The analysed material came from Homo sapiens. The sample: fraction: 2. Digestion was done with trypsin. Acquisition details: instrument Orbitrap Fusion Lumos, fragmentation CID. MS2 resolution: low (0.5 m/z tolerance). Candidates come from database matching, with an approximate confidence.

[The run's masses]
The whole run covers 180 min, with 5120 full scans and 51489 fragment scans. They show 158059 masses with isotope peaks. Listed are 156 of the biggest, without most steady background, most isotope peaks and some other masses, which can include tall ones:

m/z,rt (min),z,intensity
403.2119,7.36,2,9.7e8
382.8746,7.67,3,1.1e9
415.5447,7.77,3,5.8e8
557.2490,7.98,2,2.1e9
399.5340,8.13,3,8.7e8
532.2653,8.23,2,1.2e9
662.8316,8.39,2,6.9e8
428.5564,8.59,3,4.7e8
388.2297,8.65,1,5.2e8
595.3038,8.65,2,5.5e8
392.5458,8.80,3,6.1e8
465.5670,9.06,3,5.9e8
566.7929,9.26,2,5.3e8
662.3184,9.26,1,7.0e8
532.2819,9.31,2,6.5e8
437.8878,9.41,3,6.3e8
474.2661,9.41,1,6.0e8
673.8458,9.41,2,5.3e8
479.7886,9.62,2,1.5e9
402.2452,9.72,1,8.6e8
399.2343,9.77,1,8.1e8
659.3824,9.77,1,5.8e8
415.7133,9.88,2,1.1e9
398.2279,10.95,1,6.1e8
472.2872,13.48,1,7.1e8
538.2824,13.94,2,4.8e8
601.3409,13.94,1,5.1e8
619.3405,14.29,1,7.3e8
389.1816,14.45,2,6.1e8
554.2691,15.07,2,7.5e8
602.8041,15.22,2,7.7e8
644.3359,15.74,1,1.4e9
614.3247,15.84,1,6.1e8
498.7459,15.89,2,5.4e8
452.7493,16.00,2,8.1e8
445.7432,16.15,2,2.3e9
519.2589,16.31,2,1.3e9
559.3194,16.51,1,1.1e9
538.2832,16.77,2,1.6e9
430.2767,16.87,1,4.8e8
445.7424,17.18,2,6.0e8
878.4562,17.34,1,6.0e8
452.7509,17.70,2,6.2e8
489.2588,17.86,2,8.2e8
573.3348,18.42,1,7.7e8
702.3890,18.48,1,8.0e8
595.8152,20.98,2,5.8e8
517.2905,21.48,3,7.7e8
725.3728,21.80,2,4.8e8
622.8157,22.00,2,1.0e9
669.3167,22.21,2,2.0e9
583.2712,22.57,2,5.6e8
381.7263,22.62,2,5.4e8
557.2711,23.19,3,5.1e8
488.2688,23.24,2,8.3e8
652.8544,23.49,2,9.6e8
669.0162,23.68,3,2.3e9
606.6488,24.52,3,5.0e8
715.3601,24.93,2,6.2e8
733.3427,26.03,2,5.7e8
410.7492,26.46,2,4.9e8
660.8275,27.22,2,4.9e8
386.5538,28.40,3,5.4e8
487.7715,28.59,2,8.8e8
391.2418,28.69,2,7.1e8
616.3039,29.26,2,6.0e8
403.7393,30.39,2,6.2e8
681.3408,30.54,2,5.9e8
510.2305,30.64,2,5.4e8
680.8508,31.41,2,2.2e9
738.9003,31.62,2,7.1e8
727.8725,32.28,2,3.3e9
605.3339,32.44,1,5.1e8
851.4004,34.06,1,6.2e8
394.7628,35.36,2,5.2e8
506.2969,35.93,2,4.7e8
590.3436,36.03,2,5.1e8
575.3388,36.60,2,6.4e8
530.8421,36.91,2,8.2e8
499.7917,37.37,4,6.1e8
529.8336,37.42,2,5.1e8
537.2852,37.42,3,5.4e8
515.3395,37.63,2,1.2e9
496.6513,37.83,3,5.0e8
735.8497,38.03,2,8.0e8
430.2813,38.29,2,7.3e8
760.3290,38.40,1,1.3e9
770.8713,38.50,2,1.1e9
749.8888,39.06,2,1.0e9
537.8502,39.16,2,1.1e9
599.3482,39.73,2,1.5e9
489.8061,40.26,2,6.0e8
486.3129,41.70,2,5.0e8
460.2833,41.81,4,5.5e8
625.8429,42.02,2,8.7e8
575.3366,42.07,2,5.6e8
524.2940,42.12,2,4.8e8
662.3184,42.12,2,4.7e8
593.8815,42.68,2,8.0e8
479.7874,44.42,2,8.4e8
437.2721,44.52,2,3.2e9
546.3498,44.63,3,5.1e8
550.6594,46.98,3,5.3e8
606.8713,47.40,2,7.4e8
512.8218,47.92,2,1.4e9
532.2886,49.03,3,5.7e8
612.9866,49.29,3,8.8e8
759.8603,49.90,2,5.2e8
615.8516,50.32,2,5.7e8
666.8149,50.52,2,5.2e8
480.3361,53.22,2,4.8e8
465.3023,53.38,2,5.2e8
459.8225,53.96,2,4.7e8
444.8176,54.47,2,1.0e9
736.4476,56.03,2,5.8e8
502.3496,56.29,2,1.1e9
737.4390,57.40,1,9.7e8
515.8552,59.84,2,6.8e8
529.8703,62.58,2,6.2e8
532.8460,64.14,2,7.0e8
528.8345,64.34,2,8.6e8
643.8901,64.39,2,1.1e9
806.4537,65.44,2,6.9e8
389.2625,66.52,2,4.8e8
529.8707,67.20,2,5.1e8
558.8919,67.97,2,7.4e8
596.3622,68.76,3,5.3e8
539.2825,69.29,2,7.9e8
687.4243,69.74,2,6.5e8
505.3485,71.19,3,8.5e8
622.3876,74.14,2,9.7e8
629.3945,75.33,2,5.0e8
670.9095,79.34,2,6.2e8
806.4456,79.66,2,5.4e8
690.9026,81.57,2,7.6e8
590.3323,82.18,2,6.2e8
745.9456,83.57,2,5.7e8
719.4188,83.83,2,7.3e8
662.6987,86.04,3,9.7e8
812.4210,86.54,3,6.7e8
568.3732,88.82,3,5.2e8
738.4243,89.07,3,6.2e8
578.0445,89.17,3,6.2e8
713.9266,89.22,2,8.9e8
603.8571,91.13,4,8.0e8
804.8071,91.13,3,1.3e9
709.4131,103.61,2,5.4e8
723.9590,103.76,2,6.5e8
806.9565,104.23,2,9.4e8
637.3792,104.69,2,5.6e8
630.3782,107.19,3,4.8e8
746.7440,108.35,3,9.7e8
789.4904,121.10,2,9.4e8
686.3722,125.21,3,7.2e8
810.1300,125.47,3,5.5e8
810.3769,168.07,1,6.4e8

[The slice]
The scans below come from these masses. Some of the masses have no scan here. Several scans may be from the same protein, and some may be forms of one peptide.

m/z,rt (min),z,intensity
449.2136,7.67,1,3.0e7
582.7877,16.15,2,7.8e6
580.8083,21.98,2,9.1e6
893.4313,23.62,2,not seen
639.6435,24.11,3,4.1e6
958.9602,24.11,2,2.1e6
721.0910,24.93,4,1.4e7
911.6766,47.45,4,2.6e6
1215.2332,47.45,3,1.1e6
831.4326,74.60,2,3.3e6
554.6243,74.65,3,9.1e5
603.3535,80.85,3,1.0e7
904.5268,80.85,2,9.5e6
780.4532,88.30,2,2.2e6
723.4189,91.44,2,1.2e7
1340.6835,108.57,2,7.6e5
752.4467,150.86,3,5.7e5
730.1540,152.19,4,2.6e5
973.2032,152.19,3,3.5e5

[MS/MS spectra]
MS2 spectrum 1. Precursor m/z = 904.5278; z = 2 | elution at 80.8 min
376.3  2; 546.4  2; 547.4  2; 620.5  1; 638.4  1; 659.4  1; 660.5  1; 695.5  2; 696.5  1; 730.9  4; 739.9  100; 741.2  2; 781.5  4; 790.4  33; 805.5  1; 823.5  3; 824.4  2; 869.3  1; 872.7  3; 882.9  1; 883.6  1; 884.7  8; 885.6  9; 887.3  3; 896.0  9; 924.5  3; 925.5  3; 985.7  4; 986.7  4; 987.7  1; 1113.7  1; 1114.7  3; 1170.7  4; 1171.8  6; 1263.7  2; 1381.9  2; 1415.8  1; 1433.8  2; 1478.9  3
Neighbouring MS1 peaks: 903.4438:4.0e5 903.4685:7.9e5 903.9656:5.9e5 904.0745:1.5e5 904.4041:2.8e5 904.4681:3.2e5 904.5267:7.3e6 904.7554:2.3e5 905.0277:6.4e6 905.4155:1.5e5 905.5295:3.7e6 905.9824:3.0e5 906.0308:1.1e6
Peaks accounted for:
  376.3 y1 +K(+229.16)
  546.4 y3 +GL
  884.7 y6 +PQL
  985.7 y7 +T
  1170.7 y9 +GQ
  739.9 y12²⁺ +PPL
  790.4 y13²⁺ +T
  638.4 b6
  695.5 b7 +G
  823.5 b8 +Q
  924.5 b9 +T
  805.5 b8-H2O
  1415.8 b14-NH3
Peptide call: TQTPPLGQTPQLGLK(+229.16) (almost certain, 99%)
From: Eukaryotic translation initiation factor 4 gamma 2 (EIF4G2, P78344)

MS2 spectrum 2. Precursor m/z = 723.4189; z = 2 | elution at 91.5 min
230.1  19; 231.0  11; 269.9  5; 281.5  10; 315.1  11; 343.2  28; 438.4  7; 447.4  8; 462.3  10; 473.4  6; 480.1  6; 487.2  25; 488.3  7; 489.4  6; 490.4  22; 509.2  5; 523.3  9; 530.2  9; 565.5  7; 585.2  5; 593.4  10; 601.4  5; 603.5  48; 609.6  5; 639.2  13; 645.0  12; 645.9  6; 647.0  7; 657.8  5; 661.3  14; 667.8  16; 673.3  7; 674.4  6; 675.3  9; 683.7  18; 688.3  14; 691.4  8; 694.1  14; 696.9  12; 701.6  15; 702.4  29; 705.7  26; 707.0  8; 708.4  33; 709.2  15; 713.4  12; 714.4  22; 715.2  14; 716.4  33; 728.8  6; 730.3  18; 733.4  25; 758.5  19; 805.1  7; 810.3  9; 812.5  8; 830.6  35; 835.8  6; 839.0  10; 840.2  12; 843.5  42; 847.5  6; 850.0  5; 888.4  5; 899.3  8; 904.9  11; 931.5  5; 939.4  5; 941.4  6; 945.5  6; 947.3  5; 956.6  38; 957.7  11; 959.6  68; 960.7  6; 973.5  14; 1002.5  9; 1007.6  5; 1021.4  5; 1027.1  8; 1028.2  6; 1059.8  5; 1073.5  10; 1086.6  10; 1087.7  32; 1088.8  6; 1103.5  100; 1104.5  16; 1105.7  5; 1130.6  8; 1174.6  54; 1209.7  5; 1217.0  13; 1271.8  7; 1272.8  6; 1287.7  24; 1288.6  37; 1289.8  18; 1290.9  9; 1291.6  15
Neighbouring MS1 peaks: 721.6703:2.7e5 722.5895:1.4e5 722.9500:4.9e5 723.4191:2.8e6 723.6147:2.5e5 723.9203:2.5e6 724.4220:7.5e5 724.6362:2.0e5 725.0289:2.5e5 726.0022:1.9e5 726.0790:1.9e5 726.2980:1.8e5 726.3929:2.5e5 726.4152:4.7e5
Peaks accounted for:
  487.2 y4
  730.3 y6 +NE
  843.5 y7 +I
  956.6 y8 +L
  1103.5 y9 +F
  343.2 b1 +(+229.16)-L
  490.4 b2 +F
  603.5 b3 +L
  716.4 b4 +I
  830.6 b5 +N
  959.6 b6 +E
  1087.7 b7 +Q
  1174.6 b8 +S
  1271.8 b9 +P
  713.4 y6-NH3
  939.4 y8-NH3
  1086.6 y9-NH3
  812.5 b5-H2O
  315.1 a1
  462.3 a2
  714.4 p-H2O²⁺
  488.3 y4 iso1
  957.7 y8 iso1
  960.7 b6 iso1
  1088.8 b7 iso1
  1104.5 y9 iso1
  1272.8 b9 iso1
Peptide call: (+229.16)-LFLINEQSPR (almost certain, 99%)
From: Nucleolus and neural progenitor protein (NEPRO, Q6NW34)

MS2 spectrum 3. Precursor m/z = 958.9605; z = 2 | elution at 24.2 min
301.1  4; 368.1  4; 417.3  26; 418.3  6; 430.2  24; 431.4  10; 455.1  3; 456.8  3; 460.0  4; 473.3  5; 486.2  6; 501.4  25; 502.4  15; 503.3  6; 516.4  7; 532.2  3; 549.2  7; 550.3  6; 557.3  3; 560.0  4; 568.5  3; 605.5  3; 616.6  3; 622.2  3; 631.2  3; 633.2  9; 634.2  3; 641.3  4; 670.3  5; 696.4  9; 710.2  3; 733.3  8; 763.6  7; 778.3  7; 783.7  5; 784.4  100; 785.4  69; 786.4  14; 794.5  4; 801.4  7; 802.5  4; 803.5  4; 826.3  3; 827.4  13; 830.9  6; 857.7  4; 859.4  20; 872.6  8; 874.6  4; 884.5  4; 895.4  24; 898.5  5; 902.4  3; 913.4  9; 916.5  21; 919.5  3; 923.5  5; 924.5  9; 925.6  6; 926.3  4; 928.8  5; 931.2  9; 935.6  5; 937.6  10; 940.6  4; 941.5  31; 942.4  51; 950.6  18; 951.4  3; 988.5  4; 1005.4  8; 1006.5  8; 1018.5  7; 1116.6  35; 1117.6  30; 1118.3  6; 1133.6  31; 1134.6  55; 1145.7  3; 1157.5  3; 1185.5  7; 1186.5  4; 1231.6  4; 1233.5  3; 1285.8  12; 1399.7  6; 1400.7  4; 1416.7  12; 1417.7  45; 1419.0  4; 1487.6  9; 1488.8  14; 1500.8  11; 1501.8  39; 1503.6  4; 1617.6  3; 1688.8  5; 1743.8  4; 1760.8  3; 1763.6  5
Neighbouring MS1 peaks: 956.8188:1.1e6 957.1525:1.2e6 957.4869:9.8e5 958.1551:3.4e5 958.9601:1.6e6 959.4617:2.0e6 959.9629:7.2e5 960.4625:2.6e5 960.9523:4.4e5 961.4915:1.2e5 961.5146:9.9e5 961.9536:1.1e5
Peaks accounted for:
  417.3 y3 +NQR
  532.2 y4 +D
  633.2 y5 +T
  1005.4 y9
  1133.6 y10 +Q
  1416.7 y13 +PAD
  1487.6 y14 +A
  301.1 b1 +(+229.16)-A
  430.2 b2 +E
  501.4 b3 +A
  784.4 b6 +PAD
  1185.5 b10
  1500.8 b13 +VTD
  988.5 y9-NH3
  1116.6 y10-NH3
  1231.6 y11-NH3
  1399.7 y13-NH3
  895.4 b7-NH3
  473.3 a3
  884.5 a7
  941.5 a8
  418.3 y3 iso1
  634.2 y5 iso1
  1117.6 y10-NH3 iso1
  1186.5 b10 iso1
  1400.7 y13-NH3 iso1
Peptide call: (+229.16)-AEAPADQGSEVTDNQR (almost certain, 99%)
From: Coiled-coil domain-containing protein 8 (CCDC8, Q9H0W5)

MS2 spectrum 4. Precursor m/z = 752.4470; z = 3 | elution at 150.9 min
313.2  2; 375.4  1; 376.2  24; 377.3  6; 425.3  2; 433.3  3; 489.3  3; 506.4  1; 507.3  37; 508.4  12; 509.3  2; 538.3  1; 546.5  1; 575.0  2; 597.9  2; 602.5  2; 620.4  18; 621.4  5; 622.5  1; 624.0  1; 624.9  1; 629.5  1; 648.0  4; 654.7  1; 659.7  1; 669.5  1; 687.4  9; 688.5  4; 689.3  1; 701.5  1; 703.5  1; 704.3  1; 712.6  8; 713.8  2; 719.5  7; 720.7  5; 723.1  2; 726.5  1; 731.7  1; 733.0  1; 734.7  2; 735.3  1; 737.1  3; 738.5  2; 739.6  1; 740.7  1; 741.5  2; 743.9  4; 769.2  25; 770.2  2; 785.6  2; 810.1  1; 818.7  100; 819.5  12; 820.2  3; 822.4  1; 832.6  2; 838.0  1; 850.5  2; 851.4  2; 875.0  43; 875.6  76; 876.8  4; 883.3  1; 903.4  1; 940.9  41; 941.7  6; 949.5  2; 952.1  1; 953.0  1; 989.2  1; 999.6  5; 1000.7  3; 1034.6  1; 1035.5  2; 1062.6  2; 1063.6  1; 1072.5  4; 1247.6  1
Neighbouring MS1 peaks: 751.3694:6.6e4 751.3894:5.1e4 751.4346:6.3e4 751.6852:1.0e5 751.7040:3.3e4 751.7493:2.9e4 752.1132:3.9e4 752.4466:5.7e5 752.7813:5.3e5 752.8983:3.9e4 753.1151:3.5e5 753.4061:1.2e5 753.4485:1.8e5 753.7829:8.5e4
Peaks accounted for:
  376.2 y1 +K(+229.16)
  507.3 y2 +M
  620.4 y3 +L
  719.5 y4 +V
  832.6 y5 +L
  687.4 b4
  999.6 b7 +PSQ
  648.0 b10²⁺ +PVV
  712.6 b11²⁺ +E
  769.2 b12²⁺ +L
  818.7 b13²⁺ +V
  875.0 b14²⁺ +L
  940.9 b15²⁺ +M
  602.5 y3-H2O
  377.3 y1 iso1
  508.4 y2 iso1
  621.4 y3 iso1
  688.5 b4 iso1
  1000.7 b7 iso1
Peptide call: (+229.16)-VC(+57.02)VVPSQPVVELVLMK(+229.16) (almost certain, 99%)
From: Nucleolus and neural progenitor protein (NEPRO, Q6NW34)

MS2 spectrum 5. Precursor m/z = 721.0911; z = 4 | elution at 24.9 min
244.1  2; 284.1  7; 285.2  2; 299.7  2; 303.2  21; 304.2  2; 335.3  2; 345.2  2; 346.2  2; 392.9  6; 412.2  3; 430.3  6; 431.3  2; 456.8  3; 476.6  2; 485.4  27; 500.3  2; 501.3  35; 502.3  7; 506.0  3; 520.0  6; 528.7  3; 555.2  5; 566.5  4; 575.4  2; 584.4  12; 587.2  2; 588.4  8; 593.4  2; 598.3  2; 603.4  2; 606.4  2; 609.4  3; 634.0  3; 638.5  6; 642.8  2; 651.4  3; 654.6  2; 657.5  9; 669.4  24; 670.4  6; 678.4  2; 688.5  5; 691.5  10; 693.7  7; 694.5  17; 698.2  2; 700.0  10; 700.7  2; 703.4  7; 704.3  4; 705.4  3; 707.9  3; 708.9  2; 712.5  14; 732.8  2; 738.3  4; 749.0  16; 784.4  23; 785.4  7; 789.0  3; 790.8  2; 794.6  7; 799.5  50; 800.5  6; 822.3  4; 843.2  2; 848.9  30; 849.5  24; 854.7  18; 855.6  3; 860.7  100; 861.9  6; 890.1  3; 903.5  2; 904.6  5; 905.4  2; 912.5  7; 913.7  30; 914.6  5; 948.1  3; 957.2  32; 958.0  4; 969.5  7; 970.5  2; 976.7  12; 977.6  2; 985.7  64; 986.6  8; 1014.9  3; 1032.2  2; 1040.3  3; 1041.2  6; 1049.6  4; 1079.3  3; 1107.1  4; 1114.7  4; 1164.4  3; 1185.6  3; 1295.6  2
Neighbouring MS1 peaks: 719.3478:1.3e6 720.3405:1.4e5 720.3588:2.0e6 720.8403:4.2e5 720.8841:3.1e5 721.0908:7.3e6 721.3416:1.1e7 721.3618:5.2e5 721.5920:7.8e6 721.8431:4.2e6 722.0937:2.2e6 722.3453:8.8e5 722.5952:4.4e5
Compared with scan 3, the neutral mass is about 964.43 Da heavier. Recurring here: that scan's b2, b3, b6 and b10.
Peaks accounted for:
  303.2 y2 +QR
  555.2 y4 +HD
  691.5 y11²⁺
  749.0 y12²⁺ +D
  799.5 y13²⁺ +T
  848.9 y14²⁺ +V
  913.7 y15²⁺ +E
  957.2 y16²⁺ +S
  985.7 y17²⁺ +G
  657.5 y17³⁺
  1049.6 y18²⁺ +Q
  700.0 y18³⁺
  1107.1 y19²⁺ +D
  430.3 b2 +(+229.16)-AE
  501.3 b3 +A
  669.4 b5 +PA
  784.4 b6 +D
  912.5 b7 +Q
  969.5 b8 +G
  485.4 b8²⁺
  1185.6 b10 +SE
  1114.7 b19²⁺
  860.7 b22³⁺ +VHD
  976.7 y17-H2O²⁺
  431.3 b2 iso1
  502.3 b3 iso1
  670.4 b5 iso1
  785.4 b6 iso1
  970.5 b8 iso1
Peptide call: (+229.16)-AEAPADQGSEVTDNQREEAVHDQR (almost certain, 99%)
From: Coiled-coil domain-containing protein 8 (CCDC8, Q9H0W5)

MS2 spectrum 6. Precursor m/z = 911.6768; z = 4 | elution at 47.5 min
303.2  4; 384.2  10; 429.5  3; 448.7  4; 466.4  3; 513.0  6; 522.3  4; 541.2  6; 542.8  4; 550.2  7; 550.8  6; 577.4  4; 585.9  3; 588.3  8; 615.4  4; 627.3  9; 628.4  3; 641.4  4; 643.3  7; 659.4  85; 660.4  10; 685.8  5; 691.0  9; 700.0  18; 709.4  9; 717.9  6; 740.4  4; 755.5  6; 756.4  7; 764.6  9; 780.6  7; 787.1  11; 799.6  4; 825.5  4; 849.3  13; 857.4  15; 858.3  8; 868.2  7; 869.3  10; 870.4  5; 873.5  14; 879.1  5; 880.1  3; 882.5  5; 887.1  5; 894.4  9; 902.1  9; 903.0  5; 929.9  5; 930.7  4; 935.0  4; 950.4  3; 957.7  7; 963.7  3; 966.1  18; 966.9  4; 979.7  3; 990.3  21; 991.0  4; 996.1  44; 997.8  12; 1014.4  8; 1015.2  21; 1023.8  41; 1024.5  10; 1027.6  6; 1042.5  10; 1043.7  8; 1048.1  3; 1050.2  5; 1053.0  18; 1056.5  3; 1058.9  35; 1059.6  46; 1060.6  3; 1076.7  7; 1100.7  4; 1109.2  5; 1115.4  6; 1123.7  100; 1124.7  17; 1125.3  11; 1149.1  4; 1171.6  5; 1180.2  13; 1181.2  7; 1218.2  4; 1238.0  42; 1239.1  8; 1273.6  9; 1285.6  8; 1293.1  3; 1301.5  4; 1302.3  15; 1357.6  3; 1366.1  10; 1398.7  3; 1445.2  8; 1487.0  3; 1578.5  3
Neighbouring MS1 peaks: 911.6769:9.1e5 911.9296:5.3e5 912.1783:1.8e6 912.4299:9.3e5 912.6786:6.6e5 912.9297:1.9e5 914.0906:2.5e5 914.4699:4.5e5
Peaks accounted for:
  303.2 y2 +QR
  709.4 y12²⁺
  873.5 y16²⁺
  902.1 y17²⁺ +G
  966.1 y18²⁺ +Q
  1023.8 y19²⁺ +D
  1058.9 y20²⁺ +A
  1123.7 y21²⁺ +E
  1180.2 y22²⁺ +I
  787.1 y22³⁺
  1238.0 y23²⁺ +D
  849.3 y24³⁺ +A
  1301.5 y25²⁺ +G
  996.1 y29³⁺
  588.3 b3 +(+229.16)-EQT
  659.4 b4 +A
  756.4 b5 +P
  857.4 b6 +T
  1042.5 b8 +GQ
  1285.6 b11 +GAD
  1398.7 b12 +I
  700.0 b12²⁺
  764.6 b13²⁺ +E
  1024.5 b8-H2O
  660.4 b4 iso1
  858.3 b6 iso1
Peptide call: (+229.16)-EQTAPTGQGADIEADQGGEAADSQREEAIADQR (almost certain, 99%)
From: Coiled-coil domain-containing protein 8 (CCDC8, Q9H0W5)

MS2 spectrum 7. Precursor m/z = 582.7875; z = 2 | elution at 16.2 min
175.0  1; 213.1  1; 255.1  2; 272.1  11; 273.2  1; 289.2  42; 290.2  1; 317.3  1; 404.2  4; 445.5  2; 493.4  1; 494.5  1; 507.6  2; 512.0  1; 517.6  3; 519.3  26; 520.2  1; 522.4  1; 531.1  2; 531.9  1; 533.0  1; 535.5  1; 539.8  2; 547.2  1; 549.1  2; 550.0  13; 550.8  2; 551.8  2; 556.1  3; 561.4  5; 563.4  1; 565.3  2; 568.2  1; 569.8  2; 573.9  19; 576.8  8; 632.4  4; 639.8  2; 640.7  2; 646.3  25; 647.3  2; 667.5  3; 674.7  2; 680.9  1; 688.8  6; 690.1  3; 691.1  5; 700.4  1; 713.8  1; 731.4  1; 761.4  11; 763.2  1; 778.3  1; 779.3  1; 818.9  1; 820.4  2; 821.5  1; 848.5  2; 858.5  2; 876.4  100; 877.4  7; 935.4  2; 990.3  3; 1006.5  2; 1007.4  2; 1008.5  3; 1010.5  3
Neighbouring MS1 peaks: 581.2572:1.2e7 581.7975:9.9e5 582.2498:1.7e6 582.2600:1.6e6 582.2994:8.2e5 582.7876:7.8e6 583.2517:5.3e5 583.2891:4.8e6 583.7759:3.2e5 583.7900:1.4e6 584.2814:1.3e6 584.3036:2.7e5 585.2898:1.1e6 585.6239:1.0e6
Peaks accounted for:
  646.3 y5
  519.3 b3 +(+229.16)-SSD
  632.4 b4 +L
  876.4 b6 +ED
  272.1 y2-NH3
  289.2 y2 or a1
  761.4 b5 or y6
  573.9 p-H2O²⁺
  520.2 b3 iso1
  647.3 y5 iso1
  877.4 b6 iso1
Peptide call: (+229.16)-SSDLEDNR (almost certain, 99%)
From: Signal-induced proliferation-associated 1-like protein 1 (SIPA1L1, O43166)

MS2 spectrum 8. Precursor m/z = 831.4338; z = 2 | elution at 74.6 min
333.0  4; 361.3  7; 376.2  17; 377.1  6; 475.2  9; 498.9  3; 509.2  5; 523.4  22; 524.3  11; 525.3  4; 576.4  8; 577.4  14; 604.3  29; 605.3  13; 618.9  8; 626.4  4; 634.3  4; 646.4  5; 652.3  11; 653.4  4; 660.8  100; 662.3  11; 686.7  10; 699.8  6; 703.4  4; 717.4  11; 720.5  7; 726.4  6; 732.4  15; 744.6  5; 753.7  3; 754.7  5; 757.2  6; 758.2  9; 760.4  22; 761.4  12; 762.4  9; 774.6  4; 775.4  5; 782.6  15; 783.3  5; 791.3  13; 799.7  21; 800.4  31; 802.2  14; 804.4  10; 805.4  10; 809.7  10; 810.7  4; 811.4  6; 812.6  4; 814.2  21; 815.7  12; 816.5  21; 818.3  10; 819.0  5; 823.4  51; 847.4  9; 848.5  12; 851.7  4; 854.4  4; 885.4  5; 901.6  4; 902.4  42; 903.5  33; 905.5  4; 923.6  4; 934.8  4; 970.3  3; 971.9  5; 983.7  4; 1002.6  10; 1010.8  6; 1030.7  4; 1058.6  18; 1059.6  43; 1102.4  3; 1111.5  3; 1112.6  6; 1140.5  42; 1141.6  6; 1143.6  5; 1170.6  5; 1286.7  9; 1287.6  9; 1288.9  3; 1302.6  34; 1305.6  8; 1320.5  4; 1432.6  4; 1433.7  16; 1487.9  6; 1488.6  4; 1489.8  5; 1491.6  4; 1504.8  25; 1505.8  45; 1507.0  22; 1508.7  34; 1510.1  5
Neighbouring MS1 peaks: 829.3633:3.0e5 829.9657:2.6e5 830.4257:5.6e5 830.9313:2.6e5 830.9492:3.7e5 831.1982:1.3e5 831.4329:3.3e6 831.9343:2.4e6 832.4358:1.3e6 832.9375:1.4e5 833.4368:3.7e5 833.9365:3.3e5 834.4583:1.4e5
Peaks accounted for:
  376.2 y1 +K(+229.16)
  523.4 y2 +F
  652.3 y3 +E
  902.4 y5 +SY
  1058.6 y7 +GV
  361.3 b1 +(+229.16)-M
  475.2 b2 +N
  604.3 b3 +E
  760.4 b5 +GV
  847.4 b6 +S
  1286.7 b9 +YEF
  634.3 y3-H2O
  885.4 y5-NH3
  1170.6 y8-NH3
  576.4 a3
  732.4 a5
  1111.5 a8
  823.4 p-NH3²⁺
  377.1 y1 iso1
  605.3 b3 iso1
  653.4 y3 iso1
  761.4 b5 iso1
  1287.6 b9 iso1
Peptide call: (+229.16)-MNEGVSYEFK(+229.16) (almost certain, 99%)
From: Signal-induced proliferation-associated 1-like protein 1 (SIPA1L1, O43166)

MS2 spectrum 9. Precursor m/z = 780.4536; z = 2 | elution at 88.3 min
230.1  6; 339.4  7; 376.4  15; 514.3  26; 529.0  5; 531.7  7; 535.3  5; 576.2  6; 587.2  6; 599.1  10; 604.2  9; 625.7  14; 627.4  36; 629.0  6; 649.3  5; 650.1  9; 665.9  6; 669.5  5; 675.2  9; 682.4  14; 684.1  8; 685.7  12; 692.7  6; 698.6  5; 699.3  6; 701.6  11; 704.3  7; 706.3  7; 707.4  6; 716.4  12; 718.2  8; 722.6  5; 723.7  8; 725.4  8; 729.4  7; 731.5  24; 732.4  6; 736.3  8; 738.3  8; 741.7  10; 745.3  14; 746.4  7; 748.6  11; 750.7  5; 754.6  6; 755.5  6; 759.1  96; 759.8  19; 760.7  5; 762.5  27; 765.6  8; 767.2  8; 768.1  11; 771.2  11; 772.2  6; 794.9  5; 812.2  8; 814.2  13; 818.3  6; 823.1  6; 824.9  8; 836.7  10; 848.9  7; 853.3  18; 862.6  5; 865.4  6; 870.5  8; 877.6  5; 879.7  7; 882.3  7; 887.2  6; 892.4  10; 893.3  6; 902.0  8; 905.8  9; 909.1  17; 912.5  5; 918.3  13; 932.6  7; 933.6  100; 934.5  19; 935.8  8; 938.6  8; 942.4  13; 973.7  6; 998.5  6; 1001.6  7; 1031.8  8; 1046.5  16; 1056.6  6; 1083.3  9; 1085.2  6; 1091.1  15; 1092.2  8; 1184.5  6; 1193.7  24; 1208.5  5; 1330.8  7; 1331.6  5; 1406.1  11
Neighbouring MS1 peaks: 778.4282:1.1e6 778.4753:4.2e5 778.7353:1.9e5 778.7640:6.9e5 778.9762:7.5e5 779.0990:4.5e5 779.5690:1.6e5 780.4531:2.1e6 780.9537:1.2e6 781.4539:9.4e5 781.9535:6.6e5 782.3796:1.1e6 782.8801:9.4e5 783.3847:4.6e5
Peaks accounted for:
  376.4 y1 +K(+229.16)
  933.6 y6
  1193.7 y8 +FL
  514.3 b2 +(+229.16)-HF
  627.4 b3 +L
  1184.5 b8
  934.5 y6 iso1
Peptide call: (+229.16)-HFLPEMLSK(+229.16) (almost certain, 99%)
From: Eukaryotic translation initiation factor 4 gamma 2 (EIF4G2, P78344)

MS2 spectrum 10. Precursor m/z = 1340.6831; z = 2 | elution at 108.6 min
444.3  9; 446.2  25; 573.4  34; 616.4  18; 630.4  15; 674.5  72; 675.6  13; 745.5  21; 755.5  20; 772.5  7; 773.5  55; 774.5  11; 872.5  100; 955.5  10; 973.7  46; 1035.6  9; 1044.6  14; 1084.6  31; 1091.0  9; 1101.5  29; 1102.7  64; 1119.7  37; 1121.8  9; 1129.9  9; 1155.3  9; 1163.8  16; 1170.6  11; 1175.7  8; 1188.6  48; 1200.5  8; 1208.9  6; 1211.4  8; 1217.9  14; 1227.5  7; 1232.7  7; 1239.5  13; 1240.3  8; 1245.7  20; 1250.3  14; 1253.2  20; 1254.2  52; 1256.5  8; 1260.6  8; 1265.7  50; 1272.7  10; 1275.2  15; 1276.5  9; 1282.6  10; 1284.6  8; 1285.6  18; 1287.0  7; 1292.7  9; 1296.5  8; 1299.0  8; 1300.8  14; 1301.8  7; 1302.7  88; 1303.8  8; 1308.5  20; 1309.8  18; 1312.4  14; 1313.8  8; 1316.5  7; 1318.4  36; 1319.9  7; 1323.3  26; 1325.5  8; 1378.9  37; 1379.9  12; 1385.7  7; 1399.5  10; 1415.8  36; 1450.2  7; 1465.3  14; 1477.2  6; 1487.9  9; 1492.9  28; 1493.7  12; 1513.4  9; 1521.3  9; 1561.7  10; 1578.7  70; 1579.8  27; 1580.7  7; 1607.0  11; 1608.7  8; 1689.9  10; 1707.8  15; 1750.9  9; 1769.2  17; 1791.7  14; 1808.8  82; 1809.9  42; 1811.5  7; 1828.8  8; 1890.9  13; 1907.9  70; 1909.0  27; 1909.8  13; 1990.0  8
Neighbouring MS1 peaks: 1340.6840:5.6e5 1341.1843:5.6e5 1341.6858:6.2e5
Peaks accounted for:
  446.2 y4
  616.4 y6 +AV
  1044.6 y10
  1101.5 y11 +G
  1188.6 y12 +S
  1302.7 y13 +N
  1415.8 y14 +L
  1578.7 y15 +Y
  1707.8 y16 +E
  1808.8 y17 +T
  1907.9 y18 +V
  444.3 b2 +(+229.16)-LT
  573.4 b3 +E
  674.5 b4 +T
  773.5 b5 +V
  872.5 b6 +V
  973.7 b7 +T
  1102.7 b8 +E
  1265.7 b9 +Y
  1378.9 b10 +L
  1492.9 b11 +N
  1750.9 b14 +SGN
  1170.6 y12-H2O
  1284.6 y13-H2O
  1285.6 y13-NH3
  1689.9 y16-H2O
  1990.0 y19-NH3
  755.5 b5-H2O
  1084.6 b8-H2O
  745.5 a5 or y7
  675.6 b4 iso1
  774.5 b5 iso1
  1303.8 y13 iso1
  1379.9 b10 iso1
  1493.7 b11 iso1
  1579.8 y15 iso1
  1809.9 y17 iso1
  1909.0 y18 iso1
Peptide call: (+229.16)-LTETVVTEYLNSGNANEAVN(+0.98)GVR (highly likely, 90%)
From: Eukaryotic translation initiation factor 4 gamma 2 (EIF4G2, P78344)

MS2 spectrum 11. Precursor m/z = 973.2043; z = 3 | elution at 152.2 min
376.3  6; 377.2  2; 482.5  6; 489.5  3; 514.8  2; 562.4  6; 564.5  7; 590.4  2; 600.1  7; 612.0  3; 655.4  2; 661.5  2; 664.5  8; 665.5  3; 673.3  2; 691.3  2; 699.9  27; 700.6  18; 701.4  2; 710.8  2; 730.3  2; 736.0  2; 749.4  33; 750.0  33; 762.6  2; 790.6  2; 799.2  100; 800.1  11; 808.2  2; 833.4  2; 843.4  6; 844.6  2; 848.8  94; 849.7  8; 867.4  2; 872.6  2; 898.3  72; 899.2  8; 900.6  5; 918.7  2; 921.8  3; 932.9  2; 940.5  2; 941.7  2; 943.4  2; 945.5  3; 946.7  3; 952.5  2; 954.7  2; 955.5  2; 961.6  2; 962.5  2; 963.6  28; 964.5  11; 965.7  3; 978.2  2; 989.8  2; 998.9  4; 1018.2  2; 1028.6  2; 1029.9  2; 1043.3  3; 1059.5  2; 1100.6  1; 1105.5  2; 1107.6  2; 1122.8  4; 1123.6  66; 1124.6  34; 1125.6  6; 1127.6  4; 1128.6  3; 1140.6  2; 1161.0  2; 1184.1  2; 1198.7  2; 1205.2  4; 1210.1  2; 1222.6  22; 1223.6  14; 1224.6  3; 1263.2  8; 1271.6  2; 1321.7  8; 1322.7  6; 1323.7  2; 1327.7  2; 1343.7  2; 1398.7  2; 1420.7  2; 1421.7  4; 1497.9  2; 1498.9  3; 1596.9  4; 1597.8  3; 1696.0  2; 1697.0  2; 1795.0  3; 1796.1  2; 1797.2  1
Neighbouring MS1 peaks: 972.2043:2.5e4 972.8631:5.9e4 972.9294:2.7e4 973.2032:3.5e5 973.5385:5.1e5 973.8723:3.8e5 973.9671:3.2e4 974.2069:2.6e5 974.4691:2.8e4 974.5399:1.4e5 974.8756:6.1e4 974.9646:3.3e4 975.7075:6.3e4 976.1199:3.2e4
Peaks accounted for:
  376.3 y1 +K(+229.16)
  489.5 y2 +I
  963.6 y6
  1123.6 y7 +C(+57.02)
  562.4 y7²⁺
  1222.6 y8 +V
  612.0 y8²⁺
  1321.7 y9 +V
  1420.7 y10 +V
  673.3 b4
  843.4 b6 +GL
  900.6 b7 +G
  1028.6 b9 +AG
  1127.6 b10 +V
  1198.7 b11 +A
  1327.7 b12 +E
  664.5 b12²⁺
  1398.7 b13 +A
  699.9 b13²⁺
  1497.9 b14 +V
  749.4 b14²⁺
  1596.9 b15 +V
  799.2 b15²⁺
  1696.0 b16 +V
  848.8 b16²⁺
  1795.0 b17 +V
  898.3 b17²⁺
  978.2 b18²⁺ +C(+57.02)
  377.2 y1 iso1
  844.6 b6 iso1
  964.5 y6 iso1
  1124.6 y7 iso1
  1128.6 b10 iso1
  1223.6 y8 iso1
  1322.7 y9 iso1
  1597.8 b15 iso1
  1697.0 b16 iso1
  1796.1 b17 iso1
Peptide call: (+229.16)-GLLC(+57.02)GLGAGVAEAVVVVC(+57.02)PM(+15.99)ETIK(+229.16) (almost certain, 99%)
From: Tricarboxylate transport protein, mitochondrial (SLC25A1, P53007)

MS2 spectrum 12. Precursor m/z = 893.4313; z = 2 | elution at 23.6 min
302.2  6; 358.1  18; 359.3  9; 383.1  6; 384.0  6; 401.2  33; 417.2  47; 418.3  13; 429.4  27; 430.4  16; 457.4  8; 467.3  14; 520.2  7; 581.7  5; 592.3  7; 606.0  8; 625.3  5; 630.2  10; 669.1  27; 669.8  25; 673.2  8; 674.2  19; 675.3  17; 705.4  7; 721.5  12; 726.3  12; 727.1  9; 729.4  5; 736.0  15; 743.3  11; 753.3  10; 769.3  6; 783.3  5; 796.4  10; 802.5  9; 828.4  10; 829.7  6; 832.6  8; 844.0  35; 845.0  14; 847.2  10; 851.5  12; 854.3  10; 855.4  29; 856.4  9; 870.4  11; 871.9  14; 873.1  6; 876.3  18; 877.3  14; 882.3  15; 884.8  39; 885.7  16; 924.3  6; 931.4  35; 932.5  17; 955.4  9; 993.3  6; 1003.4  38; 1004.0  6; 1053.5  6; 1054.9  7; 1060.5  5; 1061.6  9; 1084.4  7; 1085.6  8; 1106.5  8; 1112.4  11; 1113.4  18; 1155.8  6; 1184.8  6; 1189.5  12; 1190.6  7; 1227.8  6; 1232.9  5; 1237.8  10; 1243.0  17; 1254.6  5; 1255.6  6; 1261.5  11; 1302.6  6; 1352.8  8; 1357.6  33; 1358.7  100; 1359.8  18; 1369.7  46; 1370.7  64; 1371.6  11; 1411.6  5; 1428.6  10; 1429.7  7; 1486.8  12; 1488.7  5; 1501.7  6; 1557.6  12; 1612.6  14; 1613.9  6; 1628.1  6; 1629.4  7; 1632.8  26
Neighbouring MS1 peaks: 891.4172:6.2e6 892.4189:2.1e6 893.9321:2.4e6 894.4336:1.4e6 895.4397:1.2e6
Peaks accounted for:
  417.2 y3 +NQR
  674.2 y6 +AAD
  931.4 y9 +GAE
  1060.5 y10 +E
  1189.5 y11 +E
  1357.6 y13 +PA
  1428.6 y14 +A
  743.3 y15²⁺ +G
  358.1 b2 +(+229.16)-AG
  429.4 b3 +A
  726.3 b6 +PAE
  855.4 b7 +E
  1112.4 b10 +GAE
  1254.6 b12 +AA
  1369.7 b13 +D
  1411.6 y14-NH3
  401.2 a3
  1084.4 a10
  884.8 p-H2O²⁺
  418.3 y3 iso1
  856.4 b7 iso1
  932.5 y9 iso1
  1190.6 y11 iso1
  1429.7 y14 iso1
Peptide call: (+229.16)-AGAPAEEGAEAADNQR (almost certain, 99%)
From: Coiled-coil domain-containing protein 8 (CCDC8, Q9H0W5)

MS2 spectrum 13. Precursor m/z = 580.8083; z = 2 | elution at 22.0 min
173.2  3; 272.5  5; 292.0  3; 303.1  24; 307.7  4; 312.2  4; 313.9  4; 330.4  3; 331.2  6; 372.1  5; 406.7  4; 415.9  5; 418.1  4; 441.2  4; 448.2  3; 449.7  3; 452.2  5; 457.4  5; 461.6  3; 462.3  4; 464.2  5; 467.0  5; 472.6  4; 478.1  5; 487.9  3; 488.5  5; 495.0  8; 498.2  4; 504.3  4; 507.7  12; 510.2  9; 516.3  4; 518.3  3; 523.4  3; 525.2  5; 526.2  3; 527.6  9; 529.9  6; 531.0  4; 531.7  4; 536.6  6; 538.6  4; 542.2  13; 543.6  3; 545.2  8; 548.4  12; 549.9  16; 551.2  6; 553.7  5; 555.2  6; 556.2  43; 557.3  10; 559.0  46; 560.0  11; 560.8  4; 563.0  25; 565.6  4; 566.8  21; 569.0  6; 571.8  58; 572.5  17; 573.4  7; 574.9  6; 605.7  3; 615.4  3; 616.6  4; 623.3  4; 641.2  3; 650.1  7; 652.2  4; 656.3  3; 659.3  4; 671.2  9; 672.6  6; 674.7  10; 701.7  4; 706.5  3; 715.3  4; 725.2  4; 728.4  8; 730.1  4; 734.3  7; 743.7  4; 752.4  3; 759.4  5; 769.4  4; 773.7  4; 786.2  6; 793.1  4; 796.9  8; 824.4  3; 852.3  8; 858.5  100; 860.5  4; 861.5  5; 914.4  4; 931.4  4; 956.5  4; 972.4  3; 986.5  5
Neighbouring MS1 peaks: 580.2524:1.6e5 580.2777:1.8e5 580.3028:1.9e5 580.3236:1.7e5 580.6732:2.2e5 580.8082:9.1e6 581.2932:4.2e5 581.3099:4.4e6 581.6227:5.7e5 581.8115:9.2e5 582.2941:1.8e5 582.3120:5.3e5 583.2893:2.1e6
Peaks accounted for:
  303.1 y2 +QR
  418.1 y3 +D
  559.0 b3 +(+229.16)-EEA
  858.5 b6 +IAD
  986.5 b7 +Q
  542.2 b3-NH3
  331.2 a1
  571.8 p-H2O²⁺
  560.0 b3 iso1
Peptide call: (+229.16)-EEAIADQR (highly likely, 85%)
From: Coiled-coil domain-containing protein 8 (CCDC8, Q9H0W5)

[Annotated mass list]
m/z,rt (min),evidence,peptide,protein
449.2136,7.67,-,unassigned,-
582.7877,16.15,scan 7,(+229.16)-SSDLEDNR,SIPA1L1
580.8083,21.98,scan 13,(+229.16)-EEAIADQR,CCDC8
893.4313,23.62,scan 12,(+229.16)-AGAPAEEGAEAADNQR,CCDC8
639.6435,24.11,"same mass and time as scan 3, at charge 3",(+229.16)-AEAPADQGSEVTDNQR,CCDC8
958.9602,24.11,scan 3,(+229.16)-AEAPADQGSEVTDNQR,CCDC8
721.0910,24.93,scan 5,(+229.16)-AEAPADQGSEVTDNQREEAVHDQR,CCDC8
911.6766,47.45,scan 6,(+229.16)-EQTAPTGQGADIEADQGGEAADSQREEAIADQR,CCDC8
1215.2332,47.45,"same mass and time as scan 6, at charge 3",(+229.16)-EQTAPTGQGADIEADQGGEAADSQREEAIADQR,CCDC8
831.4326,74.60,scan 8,(+229.16)-MNEGVSYEFK(+229.16),SIPA1L1
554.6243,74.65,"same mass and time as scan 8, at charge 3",(+229.16)-MNEGVSYEFK(+229.16),SIPA1L1
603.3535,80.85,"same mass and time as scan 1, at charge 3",TQTPPLGQTPQLGLK(+229.16),EIF4G2
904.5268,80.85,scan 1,TQTPPLGQTPQLGLK(+229.16),EIF4G2
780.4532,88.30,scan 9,(+229.16)-HFLPEMLSK(+229.16),EIF4G2
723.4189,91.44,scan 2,(+229.16)-LFLINEQSPR,NEPRO
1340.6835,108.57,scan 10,(+229.16)-LTETVVTEYLNSGNANEAVN(+0.98)GVR,EIF4G2
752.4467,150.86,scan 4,(+229.16)-VC(+57.02)VVPSQPVVELVLMK(+229.16),NEPRO
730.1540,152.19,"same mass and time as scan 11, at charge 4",(+229.16)-GLLC(+57.02)GLGAGVAEAVVVVC(+57.02)PM(+15.99)ETIK(+229.16),SLC25A1
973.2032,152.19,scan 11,(+229.16)-GLLC(+57.02)GLGAGVAEAVVVVC(+57.02)PM(+15.99)ETIK(+229.16),SLC25A1

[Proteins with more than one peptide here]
- Scans 1, 9 and 10: 3 peptides of Eukaryotic translation initiation factor 4 gamma 2 (EIF4G2, P78344). These scans cover residues 506-520, 547-569 and 576-584 of its 907 residues.
- Scans 2 and 4: 2 peptides of Nucleolus and neural progenitor protein (NEPRO, Q6NW34). These scans cover residues 123-138 and 258-267 of its 567 residues.
- Scans 3, 5, 6, 12 and 13: 5 peptides of Coiled-coil domain-containing protein 8 (CCDC8, Q9H0W5). These scans cover residues 280-312, 345-360 and 393-416 of its 538 residues.
- Scans 7 and 8: 2 peptides of Signal-induced proliferation-associated 1-like protein 1 (SIPA1L1, O43166). These scans cover residues 310-317 and 1050-1059 of its 1804 residues.